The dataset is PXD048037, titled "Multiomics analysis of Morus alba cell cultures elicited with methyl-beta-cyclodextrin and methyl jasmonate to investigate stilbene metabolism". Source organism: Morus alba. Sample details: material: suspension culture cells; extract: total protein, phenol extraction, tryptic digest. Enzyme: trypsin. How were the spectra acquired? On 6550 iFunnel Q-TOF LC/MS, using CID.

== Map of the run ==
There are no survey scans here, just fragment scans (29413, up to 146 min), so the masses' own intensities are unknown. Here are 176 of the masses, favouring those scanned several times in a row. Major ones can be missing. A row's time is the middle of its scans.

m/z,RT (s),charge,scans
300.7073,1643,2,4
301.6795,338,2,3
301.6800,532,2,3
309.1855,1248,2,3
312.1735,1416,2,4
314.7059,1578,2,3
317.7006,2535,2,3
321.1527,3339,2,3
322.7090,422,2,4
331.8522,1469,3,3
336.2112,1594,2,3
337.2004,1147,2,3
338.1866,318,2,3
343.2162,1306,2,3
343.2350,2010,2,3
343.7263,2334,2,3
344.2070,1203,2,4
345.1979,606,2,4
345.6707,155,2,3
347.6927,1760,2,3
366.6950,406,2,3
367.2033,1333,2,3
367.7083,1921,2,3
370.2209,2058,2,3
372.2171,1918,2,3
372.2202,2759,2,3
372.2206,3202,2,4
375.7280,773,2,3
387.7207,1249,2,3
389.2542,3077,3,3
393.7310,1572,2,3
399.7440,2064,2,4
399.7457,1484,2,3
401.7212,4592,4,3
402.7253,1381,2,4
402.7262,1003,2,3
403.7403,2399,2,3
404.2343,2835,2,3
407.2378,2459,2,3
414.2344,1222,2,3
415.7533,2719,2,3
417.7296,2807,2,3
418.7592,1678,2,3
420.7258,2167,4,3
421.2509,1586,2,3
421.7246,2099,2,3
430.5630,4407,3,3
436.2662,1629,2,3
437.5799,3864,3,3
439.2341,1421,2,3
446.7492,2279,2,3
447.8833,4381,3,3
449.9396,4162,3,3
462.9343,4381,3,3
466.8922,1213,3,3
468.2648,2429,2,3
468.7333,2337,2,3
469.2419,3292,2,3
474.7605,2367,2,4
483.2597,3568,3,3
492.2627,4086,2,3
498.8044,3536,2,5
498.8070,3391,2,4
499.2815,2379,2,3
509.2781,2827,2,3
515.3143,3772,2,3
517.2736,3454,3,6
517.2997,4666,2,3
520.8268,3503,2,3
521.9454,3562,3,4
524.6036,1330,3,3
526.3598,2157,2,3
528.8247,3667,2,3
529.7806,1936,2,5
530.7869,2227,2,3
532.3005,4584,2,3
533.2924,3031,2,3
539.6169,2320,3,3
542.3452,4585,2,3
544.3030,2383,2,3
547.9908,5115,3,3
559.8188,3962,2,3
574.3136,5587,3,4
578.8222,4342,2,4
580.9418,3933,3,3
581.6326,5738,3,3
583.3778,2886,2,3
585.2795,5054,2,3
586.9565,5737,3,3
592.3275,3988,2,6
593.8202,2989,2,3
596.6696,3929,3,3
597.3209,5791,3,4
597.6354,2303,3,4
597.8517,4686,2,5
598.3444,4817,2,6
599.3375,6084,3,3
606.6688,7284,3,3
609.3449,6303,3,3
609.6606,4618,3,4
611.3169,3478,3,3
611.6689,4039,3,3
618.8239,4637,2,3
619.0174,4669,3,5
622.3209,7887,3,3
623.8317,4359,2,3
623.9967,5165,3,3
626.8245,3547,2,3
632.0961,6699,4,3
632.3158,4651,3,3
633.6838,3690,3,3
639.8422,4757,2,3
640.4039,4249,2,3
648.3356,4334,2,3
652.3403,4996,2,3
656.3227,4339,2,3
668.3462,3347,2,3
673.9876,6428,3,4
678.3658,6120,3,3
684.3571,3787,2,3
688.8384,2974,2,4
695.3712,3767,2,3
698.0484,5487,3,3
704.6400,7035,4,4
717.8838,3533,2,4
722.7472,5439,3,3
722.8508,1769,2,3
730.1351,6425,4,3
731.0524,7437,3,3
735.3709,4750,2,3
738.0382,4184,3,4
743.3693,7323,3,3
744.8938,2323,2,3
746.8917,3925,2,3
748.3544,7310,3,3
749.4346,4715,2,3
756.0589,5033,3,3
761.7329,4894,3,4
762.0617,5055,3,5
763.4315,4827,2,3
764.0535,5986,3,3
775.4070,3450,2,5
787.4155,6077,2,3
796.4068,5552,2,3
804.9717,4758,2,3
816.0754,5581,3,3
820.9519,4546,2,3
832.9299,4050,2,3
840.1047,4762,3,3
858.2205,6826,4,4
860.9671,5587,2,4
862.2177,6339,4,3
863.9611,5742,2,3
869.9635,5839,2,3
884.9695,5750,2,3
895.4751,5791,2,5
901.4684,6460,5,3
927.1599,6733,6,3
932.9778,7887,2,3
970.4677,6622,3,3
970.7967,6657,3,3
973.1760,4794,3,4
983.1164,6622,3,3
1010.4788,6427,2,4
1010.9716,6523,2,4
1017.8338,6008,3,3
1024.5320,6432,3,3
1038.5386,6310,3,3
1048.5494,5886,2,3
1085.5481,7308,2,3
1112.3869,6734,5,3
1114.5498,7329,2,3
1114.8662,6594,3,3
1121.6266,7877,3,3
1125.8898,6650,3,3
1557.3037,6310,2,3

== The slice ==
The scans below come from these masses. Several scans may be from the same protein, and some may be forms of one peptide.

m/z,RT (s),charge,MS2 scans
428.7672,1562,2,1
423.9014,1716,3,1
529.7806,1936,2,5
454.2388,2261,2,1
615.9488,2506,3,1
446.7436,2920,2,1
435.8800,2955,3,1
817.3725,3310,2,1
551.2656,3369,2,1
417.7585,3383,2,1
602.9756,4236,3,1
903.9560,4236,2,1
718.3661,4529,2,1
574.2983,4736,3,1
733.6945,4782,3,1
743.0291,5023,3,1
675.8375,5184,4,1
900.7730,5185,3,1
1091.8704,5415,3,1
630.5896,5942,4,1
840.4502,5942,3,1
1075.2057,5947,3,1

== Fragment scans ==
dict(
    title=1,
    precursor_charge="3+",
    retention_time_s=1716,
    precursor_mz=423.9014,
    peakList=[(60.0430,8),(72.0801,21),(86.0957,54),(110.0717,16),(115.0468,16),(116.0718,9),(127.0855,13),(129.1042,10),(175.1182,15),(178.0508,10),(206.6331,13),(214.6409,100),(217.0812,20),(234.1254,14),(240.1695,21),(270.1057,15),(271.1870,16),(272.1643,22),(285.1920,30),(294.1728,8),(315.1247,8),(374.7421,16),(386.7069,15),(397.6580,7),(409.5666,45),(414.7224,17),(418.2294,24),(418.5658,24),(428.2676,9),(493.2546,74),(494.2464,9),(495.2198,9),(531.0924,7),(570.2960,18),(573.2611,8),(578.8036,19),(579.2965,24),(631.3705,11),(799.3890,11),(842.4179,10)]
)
What each peak is:
mz,ion
72.0801,Imm-V
86.0957,Imm-L/I
175.1182,y1
214.6409,y3^2+
285.1920,b2
418.2294,precursor-NH3^3+
418.5658,precursor-NH3^3+ isotope
428.2676,y3
493.2546,y8^2+
570.2960,y9-NH3^2+
578.8036,y9^2+
842.4179,b7
Interpretation: IK[Carbamyl]DVVEDPRR, 40%

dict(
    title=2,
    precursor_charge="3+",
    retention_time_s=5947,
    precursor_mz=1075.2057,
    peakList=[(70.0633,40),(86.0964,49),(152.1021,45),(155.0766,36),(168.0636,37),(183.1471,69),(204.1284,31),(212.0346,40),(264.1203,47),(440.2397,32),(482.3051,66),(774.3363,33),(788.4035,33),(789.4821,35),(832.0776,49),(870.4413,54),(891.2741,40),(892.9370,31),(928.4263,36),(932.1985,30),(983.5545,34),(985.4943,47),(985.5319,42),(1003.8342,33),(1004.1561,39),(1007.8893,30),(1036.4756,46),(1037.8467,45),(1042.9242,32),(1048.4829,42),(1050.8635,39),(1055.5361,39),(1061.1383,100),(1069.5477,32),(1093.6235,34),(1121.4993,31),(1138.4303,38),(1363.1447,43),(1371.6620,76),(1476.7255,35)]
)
What each peak is:
mz,ion
70.0633,Imm-P
86.0964,Imm-L/I
870.4413,y8
985.4943,b10
1055.5361,y18^2+
1363.1447,y24-NH3^2+
1371.6620,y24^2+
1476.7255,y26^2+
Interpretation: LTGPIPDSFGEFRGEDFYLVLSHNQLSGK, 60%

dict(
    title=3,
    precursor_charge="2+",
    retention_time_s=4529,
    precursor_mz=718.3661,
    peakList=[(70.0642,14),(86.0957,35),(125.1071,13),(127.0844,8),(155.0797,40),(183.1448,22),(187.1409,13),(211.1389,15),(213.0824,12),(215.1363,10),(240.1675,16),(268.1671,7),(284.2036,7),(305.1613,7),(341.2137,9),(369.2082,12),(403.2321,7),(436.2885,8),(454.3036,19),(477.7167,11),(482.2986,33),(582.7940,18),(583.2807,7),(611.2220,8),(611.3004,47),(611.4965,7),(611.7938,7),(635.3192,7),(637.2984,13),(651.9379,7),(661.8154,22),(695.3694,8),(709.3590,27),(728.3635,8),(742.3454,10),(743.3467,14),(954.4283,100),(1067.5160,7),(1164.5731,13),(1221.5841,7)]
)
What each peak is:
mz,ion
70.0642,Imm-P
86.0957,Imm-L/I
127.0844,internal GP-CO
155.0797,internal GP
187.1409,a2
215.1363,b2
305.1613,y2-NH3
369.2082,b4
454.3036,a5
477.7167,y8^2+
482.2986,b5
582.7940,y10^2+
611.3004,y11^2+
637.2984,y5-H2O
661.8154,y12^2+
709.3590,precursor-H2O^2+
742.3454,y6
954.4283,y8
1067.5160,y9
1164.5731,y10
1221.5841,y11
Interpretation: LTGPIPDSFGEFR, 99%

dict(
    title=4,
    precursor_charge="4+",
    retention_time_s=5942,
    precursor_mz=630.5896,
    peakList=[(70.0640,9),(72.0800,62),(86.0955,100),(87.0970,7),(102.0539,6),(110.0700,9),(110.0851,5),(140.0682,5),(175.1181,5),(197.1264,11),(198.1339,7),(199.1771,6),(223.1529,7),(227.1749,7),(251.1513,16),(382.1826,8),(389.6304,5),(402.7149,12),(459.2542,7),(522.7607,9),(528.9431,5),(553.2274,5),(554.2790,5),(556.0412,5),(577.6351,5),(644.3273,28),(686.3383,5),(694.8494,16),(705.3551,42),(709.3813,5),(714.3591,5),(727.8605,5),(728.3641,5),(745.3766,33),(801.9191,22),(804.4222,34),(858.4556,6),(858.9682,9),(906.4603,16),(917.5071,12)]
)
What each peak is:
mz,ion
70.0640,Imm-P
72.0800,Imm-V
86.0955,Imm-L/I
102.0539,Imm-E
110.0700,Imm-H
175.1181,y1
223.1529,a2
227.1749,internal LI
251.1513,b2
402.7149,b7^2+
459.2542,b8^2+
554.2790,internal PDLEV
644.3273,y11^2+
686.3383,y12-NH3^2+
694.8494,y12^2+
705.3551,b6
745.3766,y13^2+
801.9191,y14^2+
804.4222,b7
858.4556,y15^2+
906.4603,y8
917.5071,b8
Interpretation: HIPDLEVLITTPFHPAYVTAER, 90%

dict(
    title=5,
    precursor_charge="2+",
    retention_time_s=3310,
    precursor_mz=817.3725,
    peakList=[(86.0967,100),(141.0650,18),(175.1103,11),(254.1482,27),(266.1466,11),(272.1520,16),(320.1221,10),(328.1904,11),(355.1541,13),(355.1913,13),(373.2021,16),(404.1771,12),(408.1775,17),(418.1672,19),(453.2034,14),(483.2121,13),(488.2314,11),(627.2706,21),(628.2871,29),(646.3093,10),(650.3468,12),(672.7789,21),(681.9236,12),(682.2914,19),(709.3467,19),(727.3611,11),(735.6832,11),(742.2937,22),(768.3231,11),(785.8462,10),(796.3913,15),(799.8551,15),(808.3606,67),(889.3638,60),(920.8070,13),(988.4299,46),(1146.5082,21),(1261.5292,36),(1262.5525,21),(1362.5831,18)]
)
What each peak is:
mz,ion
86.0967,Imm-L/I
141.0650,b2-H2O
254.1482,b3-H2O
355.1913,b4-H2O
373.2021,b4
453.2034,y3
488.2314,b5
627.2706,y5
628.2871,b7-H2O
646.3093,b7
672.7789,y12-H2O^2+
727.3611,b8-H2O
742.2937,y6
808.3606,precursor-H2O^2+
889.3638,y7
988.4299,y8
1146.5082,y10
1261.5292,y11
1362.5831,y12
Interpretation: GTLTDGTVFDSSYDR, 99%

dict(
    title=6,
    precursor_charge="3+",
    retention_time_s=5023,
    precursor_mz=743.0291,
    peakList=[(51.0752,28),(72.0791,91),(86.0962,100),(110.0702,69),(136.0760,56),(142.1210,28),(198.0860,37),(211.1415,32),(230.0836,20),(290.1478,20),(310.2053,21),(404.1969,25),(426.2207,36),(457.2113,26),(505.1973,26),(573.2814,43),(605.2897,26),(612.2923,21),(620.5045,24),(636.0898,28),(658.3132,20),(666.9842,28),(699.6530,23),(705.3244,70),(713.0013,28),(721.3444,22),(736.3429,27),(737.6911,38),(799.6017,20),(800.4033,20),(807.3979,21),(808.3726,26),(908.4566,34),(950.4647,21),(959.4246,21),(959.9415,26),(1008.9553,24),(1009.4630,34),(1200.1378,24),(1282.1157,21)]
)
What each peak is:
mz,ion
72.0791,Imm-V
86.0962,Imm-L/I
110.0702,Imm-H
136.0760,Imm-Y
211.1415,b2
310.2053,b3
404.1969,y6^2+
426.2207,y3
573.2814,y4
705.3244,y18^3+
736.3429,y5
807.3979,y6
959.4246,y16^2+
1008.9553,y17^2+
1009.4630,y17^2+ isotope
Interpretation: IPVGGNLQS[Formyl]FDYTAYFHNR, 25%; alternatively IPVGGNLQSFDYT[Formyl]AYFHNR, 10%
The site of the modification is ambiguous.

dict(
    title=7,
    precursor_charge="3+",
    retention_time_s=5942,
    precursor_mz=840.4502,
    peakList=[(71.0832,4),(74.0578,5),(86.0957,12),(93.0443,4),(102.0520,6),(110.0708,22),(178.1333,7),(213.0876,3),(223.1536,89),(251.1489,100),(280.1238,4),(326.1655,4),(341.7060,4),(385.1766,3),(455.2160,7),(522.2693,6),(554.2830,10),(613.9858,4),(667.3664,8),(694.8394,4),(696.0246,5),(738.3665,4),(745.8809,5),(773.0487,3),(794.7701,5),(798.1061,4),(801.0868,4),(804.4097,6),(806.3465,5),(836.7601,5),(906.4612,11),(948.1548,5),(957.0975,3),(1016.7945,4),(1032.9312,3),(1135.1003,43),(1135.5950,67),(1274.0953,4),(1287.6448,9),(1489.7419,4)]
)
The same neutral mass as scan 4, at another charge and at about the same time. Recurring here: that scan's b2, b7, y8 and y12^2+.
What each peak is:
mz,ion
86.0957,Imm-L/I
110.0708,Imm-H
213.0876,internal PD
223.1536,a2
251.1489,b2
522.2693,y9^2+
554.2830,internal PDLEV
667.3664,internal PDLEVL
694.8394,y12^2+
738.3665,y6
804.4097,b7
906.4612,y8
1135.1003,y20^2+
1135.5950,y20^2+ isotope
1287.6448,y11
1489.7419,y13
Interpretation: HIPDLEVLITTPFHPAYVTAER, 90%

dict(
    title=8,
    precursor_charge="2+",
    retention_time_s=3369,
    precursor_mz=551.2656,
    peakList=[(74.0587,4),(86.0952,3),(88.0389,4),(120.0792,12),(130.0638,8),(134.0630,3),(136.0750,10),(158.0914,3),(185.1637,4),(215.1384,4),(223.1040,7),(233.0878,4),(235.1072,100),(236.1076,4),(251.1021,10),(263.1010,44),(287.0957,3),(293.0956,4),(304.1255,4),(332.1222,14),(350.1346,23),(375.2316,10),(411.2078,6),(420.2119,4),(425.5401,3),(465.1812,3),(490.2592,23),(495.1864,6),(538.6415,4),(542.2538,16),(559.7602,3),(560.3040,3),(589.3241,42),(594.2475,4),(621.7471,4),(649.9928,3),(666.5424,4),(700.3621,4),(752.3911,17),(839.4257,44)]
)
What each peak is:
mz,ion
86.0952,Imm-L/I
88.0389,a1
120.0792,Imm-F
136.0750,Imm-Y
158.0914,y1-NH3
235.1072,a2
251.1021,internal SY
263.1010,b2
332.1222,b3-H2O
350.1346,b3
375.2316,y3
411.2078,y7-H2O^2+
420.2119,y7^2+
490.2592,y4
495.1864,b4-H2O
542.2538,precursor-H2O^2+
589.3241,y5
594.2475,b5-H2O
752.3911,y6
839.4257,y7
Interpretation: DFSYVDLSR, 99%

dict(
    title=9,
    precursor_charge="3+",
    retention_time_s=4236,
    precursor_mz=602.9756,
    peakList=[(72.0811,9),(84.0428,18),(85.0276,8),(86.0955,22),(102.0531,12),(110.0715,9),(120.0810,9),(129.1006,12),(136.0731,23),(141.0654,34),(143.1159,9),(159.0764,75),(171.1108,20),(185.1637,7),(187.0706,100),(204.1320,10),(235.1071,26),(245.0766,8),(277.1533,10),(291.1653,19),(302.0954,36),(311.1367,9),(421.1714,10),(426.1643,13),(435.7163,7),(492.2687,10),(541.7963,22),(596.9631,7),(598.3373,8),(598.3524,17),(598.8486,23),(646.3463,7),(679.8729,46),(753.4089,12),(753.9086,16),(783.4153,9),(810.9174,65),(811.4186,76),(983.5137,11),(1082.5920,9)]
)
What each peak is:
mz,ion
72.0811,Imm-V
84.0428,Imm-E-H2O
86.0955,Imm-L/I
102.0531,Imm-E
110.0715,Imm-H
120.0810,Imm-F
129.1006,y1-H2O
136.0731,Imm-Y
159.0764,a2
187.0706,b2
204.1320,y2
245.0766,internal ED
277.1533,internal YL
291.1653,y3
302.0954,b3
311.1367,internal FY
426.1643,internal DFY
435.7163,y8^2+
492.2687,y9^2+
541.7963,y10^2+
596.9631,precursor-H2O^3+
598.3373,y11^2+
646.3463,y6
679.8729,y12^2+
753.4089,y13^2+
753.9086,y13^2+ isotope
783.4153,y7
810.9174,y14^2+
811.4186,y14^2+ isotope
983.5137,y9
1082.5920,y10
Interpretation: GEDFYLVLSHNQLSGK, 99%

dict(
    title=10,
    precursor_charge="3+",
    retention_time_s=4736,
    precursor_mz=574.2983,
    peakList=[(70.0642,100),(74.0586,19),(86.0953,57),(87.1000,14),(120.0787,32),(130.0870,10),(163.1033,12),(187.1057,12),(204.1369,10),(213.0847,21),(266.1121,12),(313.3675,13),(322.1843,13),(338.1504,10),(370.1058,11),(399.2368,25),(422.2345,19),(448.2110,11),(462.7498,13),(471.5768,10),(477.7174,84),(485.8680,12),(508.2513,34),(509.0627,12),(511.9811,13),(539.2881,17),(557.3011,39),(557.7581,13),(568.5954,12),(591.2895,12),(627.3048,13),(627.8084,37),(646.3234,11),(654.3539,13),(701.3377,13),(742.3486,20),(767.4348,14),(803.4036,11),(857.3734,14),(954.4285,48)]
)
Compared with scan 3, the neutral mass is about 285.16 Da heavier. Shared peaks include scan 3's y6, y8 and y8^2+. Shifted by that mass: that scan's b4 to 654.3539 (b6 here).
What each peak is:
mz,ion
70.0642,Imm-P
74.0586,Imm-T
86.0953,Imm-L/I
120.0787,Imm-F
213.0847,internal PD
322.1843,y2
399.2368,b3
477.7174,y8^2+
508.2513,y4
539.2881,b5-H2O
557.3011,b5
627.3048,b12-NH3^2+
654.3539,b6
742.3486,y6
767.4348,b7
857.3734,y7
954.4285,y8
Interpretation: [Carbamyl]-NKLTGPIPDSFGEFR, 80%; alternatively NK[Carbamyl]LTGPIPDSFGEFR, 5%
The site of the modification is ambiguous.

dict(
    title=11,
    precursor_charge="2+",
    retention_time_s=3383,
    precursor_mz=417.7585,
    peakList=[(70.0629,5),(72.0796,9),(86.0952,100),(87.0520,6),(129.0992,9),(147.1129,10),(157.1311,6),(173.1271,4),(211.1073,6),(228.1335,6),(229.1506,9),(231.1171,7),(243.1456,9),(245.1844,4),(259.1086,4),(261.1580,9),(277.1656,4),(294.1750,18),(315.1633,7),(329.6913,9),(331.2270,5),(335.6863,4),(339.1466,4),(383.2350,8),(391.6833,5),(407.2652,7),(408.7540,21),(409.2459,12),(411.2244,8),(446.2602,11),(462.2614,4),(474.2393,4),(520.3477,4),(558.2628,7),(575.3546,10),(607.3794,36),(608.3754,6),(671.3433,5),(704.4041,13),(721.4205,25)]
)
What each peak is:
mz,ion
86.0952,Imm-L/I
147.1129,y1
211.1073,b2-NH3
228.1335,b2
261.1580,internal LF
315.1633,b3
407.2652,y3
408.7540,precursor-H2O^2+
409.2459,precursor-NH3^2+
411.2244,b4-NH3
520.3477,y4
607.3794,y5
704.4041,y6-NH3
721.4205,y6
Interpretation: LNSLLFK, 95%

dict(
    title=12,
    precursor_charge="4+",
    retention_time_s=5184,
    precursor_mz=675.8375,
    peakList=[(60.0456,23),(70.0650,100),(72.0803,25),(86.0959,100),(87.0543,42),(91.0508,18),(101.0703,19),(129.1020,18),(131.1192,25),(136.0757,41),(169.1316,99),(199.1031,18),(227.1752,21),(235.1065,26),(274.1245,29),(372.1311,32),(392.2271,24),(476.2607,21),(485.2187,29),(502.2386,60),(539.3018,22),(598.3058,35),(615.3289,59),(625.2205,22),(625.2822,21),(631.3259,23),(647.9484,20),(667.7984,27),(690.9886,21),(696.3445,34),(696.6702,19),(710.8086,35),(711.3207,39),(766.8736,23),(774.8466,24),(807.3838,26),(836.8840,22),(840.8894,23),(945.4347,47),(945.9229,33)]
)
What each peak is:
mz,ion
60.0456,Imm-S
70.0650,Imm-P
72.0803,Imm-V
86.0959,Imm-L/I
87.0543,Imm-N
101.0703,Imm-Q
136.0757,Imm-Y
235.1065,internal SF
274.1245,b2
485.2187,b4-NH3
502.2386,b4
598.3058,b5-NH3
615.3289,b5
710.8086,y11^2+
774.8466,y12^2+
807.3838,y6
945.4347,y16^2+
Interpretation: LC[Carbamidomethyl]GK[Carbamyl]IPVGGNLQSFDYTAYFHNR, 40%

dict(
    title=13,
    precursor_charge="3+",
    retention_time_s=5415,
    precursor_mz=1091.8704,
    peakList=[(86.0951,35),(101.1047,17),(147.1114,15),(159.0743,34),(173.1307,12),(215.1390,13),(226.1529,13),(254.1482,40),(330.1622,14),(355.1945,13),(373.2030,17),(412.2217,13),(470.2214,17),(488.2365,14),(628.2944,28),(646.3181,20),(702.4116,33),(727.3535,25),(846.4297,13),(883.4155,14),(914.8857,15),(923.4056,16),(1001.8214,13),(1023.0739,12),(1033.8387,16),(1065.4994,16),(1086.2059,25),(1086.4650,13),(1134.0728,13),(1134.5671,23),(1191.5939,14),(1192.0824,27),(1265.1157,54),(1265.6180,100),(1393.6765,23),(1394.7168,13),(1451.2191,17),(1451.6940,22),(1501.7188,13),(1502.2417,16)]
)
What each peak is:
mz,ion
86.0951,Imm-L/I
147.1114,y1
159.0743,b2
215.1390,internal TL
254.1482,b3-H2O
330.1622,internal LTD
355.1945,b4-H2O
373.2030,b4
470.2214,b5-H2O
488.2365,b5
628.2944,b7-H2O
702.4116,y7
727.3535,b8-H2O
1086.2059,precursor-NH3^3+
1134.0728,y20^2+
1134.5671,y20^2+ isotope
1191.5939,y21^2+
1265.1157,y22^2+
1265.6180,y22^2+ isotope
1393.6765,y25^2+
1451.2191,y26^2+
1501.7188,y27^2+
Interpretation: GTLTDGTVFDSSYDRNDPIQFELGTGQVIK, 90%

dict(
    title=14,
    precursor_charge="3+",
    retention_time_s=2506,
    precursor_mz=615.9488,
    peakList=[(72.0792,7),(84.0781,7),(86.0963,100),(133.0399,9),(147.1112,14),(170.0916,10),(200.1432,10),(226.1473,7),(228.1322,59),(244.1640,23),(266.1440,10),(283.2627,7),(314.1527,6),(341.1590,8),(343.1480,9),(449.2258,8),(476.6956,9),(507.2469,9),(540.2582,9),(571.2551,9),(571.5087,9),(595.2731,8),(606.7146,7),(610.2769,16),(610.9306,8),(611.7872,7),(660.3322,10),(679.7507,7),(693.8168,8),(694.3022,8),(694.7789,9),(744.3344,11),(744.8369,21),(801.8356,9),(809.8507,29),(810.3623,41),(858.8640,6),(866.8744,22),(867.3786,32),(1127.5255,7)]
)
What each peak is:
mz,ion
72.0792,Imm-V
86.0963,Imm-L/I
147.1112,y1
200.1432,a2
228.1322,b2
244.1640,y2
341.1590,b3-H2O
507.2469,y9^2+
610.2769,precursor-NH3^3+
660.3322,y6
693.8168,y12^2+
744.3344,y13^2+
801.8356,b14^2+
809.8507,y14^2+
866.8744,y15^2+
867.3786,y15^2+ isotope
1127.5255,y10
Interpretation: INMTC[Carbamidomethyl]VNHESGMVEPK, 99%

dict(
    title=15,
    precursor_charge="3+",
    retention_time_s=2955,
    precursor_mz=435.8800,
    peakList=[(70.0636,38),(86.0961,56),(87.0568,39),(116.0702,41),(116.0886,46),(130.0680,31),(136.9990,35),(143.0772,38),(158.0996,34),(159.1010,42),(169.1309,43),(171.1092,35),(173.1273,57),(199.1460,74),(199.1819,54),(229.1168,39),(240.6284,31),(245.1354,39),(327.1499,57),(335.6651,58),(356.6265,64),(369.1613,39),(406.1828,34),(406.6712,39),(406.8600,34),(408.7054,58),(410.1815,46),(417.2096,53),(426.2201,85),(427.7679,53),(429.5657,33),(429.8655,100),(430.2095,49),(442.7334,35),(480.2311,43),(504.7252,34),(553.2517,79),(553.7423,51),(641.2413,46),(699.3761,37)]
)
What each peak is: no ion series assigned
Interpretation: unknown

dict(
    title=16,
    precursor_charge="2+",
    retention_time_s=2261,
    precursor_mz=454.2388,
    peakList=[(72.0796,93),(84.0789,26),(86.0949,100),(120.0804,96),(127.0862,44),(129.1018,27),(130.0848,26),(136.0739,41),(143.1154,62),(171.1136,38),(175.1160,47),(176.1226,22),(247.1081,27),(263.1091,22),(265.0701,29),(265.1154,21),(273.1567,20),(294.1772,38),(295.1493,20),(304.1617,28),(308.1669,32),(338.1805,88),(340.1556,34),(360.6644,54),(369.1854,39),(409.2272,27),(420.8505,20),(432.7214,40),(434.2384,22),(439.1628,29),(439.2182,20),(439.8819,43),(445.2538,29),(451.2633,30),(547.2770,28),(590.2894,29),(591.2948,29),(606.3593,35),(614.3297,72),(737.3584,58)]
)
What each peak is:
mz,ion
86.0949,Imm-L/I
120.0804,Imm-F
143.1154,a2
171.1136,b2
175.1160,y1
304.1617,y2
360.6644,y5-NH3^2+
369.1854,y5^2+
590.2894,y4
737.3584,y5
Interpretation: GLFDK[Carbamyl]ER, 80%

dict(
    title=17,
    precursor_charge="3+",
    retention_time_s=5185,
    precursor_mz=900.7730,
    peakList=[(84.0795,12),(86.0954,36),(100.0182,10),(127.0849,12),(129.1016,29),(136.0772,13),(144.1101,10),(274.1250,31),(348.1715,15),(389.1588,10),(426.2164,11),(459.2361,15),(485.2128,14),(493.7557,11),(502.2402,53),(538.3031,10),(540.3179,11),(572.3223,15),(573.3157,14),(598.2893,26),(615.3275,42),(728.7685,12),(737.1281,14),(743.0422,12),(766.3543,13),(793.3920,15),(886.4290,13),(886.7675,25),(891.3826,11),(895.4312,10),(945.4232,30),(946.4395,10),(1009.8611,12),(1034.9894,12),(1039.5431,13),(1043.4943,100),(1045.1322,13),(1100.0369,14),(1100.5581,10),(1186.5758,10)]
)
What each peak is:
mz,ion
86.0954,Imm-L/I
136.0772,Imm-Y
274.1250,b2
389.1588,internal C[Carbamidomethyl]GK[Carbamyl]
426.2164,y3
485.2128,b4-NH3
502.2402,b4
615.3275,b5
945.4232,y16^2+
1034.9894,y18-NH3^2+
1039.5431,b10
1043.4943,y18^2+
1100.0369,y19^2+
Interpretation: LC[Carbamidomethyl]GK[Carbamyl]IPVGGNLQSFDYTAYFHNR, 30%

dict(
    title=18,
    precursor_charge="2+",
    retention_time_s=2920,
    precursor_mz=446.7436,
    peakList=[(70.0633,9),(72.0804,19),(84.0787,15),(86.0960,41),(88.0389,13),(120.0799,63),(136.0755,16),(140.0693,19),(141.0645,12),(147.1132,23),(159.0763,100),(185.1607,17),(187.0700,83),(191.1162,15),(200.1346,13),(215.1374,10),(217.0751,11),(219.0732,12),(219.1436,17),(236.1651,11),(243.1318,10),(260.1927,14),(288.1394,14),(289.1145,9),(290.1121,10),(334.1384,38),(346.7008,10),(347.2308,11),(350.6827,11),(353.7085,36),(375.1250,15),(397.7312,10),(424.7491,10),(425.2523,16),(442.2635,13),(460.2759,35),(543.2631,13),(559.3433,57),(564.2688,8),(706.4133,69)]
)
What each peak is:
mz,ion
72.0804,Imm-V
86.0960,Imm-L/I
88.0389,a1
120.0799,Imm-F
147.1132,y1
159.0763,a2
187.0700,b2
260.1927,y2
334.1384,b3
353.7085,y6^2+
442.2635,y4-H2O
460.2759,y4
559.3433,y5
706.4133,y6
Interpretation: DAFVEALK, 98%

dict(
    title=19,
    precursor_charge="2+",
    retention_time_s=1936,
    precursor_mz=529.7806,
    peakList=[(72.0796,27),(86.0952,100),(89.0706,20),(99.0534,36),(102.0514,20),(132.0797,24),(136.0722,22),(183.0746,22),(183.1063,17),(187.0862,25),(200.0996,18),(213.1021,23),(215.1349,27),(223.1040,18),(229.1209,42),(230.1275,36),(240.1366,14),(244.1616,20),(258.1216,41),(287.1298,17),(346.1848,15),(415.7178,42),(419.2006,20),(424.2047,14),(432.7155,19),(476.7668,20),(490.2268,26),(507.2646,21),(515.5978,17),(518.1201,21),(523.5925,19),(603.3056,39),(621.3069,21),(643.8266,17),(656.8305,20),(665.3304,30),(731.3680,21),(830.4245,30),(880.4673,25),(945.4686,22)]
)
What each peak is:
mz,ion
72.0796,Imm-V
86.0952,Imm-L/I
229.1209,b2
415.7178,y7^2+
490.2268,y4
603.3056,y5
731.3680,y6
830.4245,y7
945.4686,y8
Interpretation: IDVQLNNDK, 99%

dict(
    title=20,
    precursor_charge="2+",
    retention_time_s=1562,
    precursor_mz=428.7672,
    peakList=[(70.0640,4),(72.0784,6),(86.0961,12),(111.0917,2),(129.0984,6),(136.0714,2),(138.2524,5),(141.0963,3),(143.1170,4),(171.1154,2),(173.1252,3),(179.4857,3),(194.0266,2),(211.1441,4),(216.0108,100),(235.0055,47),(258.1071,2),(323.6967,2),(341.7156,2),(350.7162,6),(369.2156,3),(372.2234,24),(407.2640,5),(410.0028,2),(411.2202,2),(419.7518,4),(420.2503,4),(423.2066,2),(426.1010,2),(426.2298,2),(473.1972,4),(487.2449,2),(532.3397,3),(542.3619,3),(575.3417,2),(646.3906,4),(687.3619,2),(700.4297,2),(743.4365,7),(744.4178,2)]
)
What each peak is:
mz,ion
70.0640,Imm-P
86.0961,Imm-L/I
211.1441,b2
323.6967,y6^2+
369.2156,b4
372.2234,y7^2+
420.2503,precursor-NH3^2+
575.3417,y5
646.3906,y6
743.4365,y7
Interpretation: IPASLGK[Carbamyl]K, 65%; alternatively IPASLGKK[Carbamyl], 20%
The site of the modification is ambiguous.

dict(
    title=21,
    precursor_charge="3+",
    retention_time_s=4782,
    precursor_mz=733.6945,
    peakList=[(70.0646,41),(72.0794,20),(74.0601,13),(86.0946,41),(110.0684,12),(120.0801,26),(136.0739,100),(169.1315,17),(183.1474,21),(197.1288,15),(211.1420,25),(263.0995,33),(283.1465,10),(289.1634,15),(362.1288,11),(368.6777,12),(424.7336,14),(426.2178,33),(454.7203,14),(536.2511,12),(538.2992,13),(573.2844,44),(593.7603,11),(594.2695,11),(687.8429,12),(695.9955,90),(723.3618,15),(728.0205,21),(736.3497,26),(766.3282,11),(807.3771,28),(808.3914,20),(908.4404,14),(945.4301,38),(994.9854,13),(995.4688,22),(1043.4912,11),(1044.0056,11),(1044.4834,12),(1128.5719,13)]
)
What each peak is:
mz,ion
70.0646,Imm-P
72.0794,Imm-V
74.0601,Imm-T
86.0946,Imm-L/I
110.0684,Imm-H
120.0801,Imm-F
136.0739,Imm-Y
169.1315,internal PV-CO
183.1474,a2
197.1288,internal PV
211.1420,b2
263.0995,internal FD
289.1634,y2
368.6777,y5^2+
426.2178,y3
454.7203,y7^2+
536.2511,y8^2+
538.2992,b6
573.2844,y4
593.7603,y9^2+
695.9955,y18^3+
728.0205,precursor-NH3^3+
736.3497,y5
766.3282,y12-NH3^2+
807.3771,y6
908.4404,y7
945.4301,y16^2+
994.9854,y17^2+
1043.4912,y18^2+
1128.5719,b11
Interpretation: IPVGGNLQSFDYTAYFHNR, 99%

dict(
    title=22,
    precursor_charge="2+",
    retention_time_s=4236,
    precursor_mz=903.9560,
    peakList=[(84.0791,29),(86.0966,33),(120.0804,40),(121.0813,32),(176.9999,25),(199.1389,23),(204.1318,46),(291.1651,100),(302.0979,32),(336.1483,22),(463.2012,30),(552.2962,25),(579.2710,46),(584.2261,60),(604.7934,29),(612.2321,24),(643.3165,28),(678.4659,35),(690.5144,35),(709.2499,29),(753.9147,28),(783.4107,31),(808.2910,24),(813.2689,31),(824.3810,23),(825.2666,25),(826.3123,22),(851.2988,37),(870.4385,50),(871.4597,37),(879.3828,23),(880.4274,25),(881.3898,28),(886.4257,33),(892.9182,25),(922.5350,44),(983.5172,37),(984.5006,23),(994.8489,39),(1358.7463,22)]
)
The same neutral mass as scan 9, at another charge and at about the same time. Shared peaks include that scan's b3, y2, y3, y7 and y9.
What each peak is:
mz,ion
86.0966,Imm-L/I
120.0804,Imm-F
204.1318,y2
291.1651,y3
302.0979,b3
612.2321,b5
783.4107,y7
824.3810,b7
870.4385,y8
983.5172,y9
1358.7463,y12
Interpretation: GEDFYLVLSHNQLSGK, 99%

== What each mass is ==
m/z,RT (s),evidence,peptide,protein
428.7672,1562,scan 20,IPASLGK[Carbamyl]K (site uncertain),Polygalacturonase inhibitor (W9SID6)
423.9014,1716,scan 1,IK[Carbamyl]DVVEDPRR (only a guess),"dihydrolipoyllysine-residue succinyltransferase (W9R4B7), if the peptide is right"
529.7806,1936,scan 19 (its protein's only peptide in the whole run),IDVQLNNDK,Next to BRCA1 protein 1 (W9RJB5) (rests on one peptide)
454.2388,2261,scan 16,GLFDK[Carbamyl]ER (uncertain),"Formate dehydrogenase, mitochondrial (W9SX88), if the peptide is right"
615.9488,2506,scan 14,INMTC[Carbamidomethyl]VNHESGMVEPK,Ubiquitin-conjugating enzyme E2 variant 1C (W9S0B5)
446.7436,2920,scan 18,DAFVEALK,Inositol-1-monophosphatase (W9RJH3)
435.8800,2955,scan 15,unassigned,-
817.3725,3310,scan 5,GTLTDGTVFDSSYDR,peptidylprolyl isomerase (W9RP68)
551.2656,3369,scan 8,DFSYVDLSR,Polygalacturonase inhibitor (W9SID6)
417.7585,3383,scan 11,LNSLLFK,Inositol-1-monophosphatase (W9RJH3)
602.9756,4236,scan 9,GEDFYLVLSHNQLSGK,Polygalacturonase inhibitor (W9SID6)
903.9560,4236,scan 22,GEDFYLVLSHNQLSGK,Polygalacturonase inhibitor (W9SID6)
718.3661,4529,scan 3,LTGPIPDSFGEFR,Polygalacturonase inhibitor (W9SID6)
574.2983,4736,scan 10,[Carbamyl]-NKLTGPIPDSFGEFR (site uncertain),Polygalacturonase inhibitor (W9SID6)
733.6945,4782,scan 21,IPVGGNLQSFDYTAYFHNR,Polygalacturonase inhibitor (W9SID6)
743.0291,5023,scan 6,IPVGGNLQS[Formyl]FDYTAYFHNR (only a guess),"Polygalacturonase inhibitor (W9SID6), if the peptide is right"
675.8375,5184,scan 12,LC[Carbamidomethyl]GK[Carbamyl]IPVGGNLQSFDYTAYFHNR (only a guess),"Polygalacturonase inhibitor (W9SID6), if the peptide is right"
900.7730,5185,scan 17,LC[Carbamidomethyl]GK[Carbamyl]IPVGGNLQSFDYTAYFHNR (only a guess),"Polygalacturonase inhibitor (W9SID6), if the peptide is right"
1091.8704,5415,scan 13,GTLTDGTVFDSSYDRNDPIQFELGTGQVIK,peptidylprolyl isomerase (W9RP68)
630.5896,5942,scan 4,HIPDLEVLITTPFHPAYVTAER,"Formate dehydrogenase, mitochondrial (W9SX88)"
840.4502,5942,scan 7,HIPDLEVLITTPFHPAYVTAER,"Formate dehydrogenase, mitochondrial (W9SX88)"
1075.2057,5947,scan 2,LTGPIPDSFGEFRGEDFYLVLSHNQLSGK (uncertain),"Polygalacturonase inhibitor (W9SID6), if the peptide is right"

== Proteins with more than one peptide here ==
- Scans 3, 8, 9, 10, 20, 21 and 22: 6 peptides of Polygalacturonase inhibitor (L484_028058, W9SID6, Morus notabilis). These scans cover residues 179-226 and 304-322 of its 333 residues. Scans 2, 6, 12 and 17 may belong here too.
- Scans 5 and 13: 2 peptides of peptidylprolyl isomerase (L484_015820, W9RP68, Morus notabilis). These scans cover residues 59-88 of its 152 residues.
- Scans 11 and 18: 2 peptides of Inositol-1-monophosphatase (L484_004271, W9RJH3, Morus notabilis). These scans cover residues 281-287 and 361-368 of its 371 residues.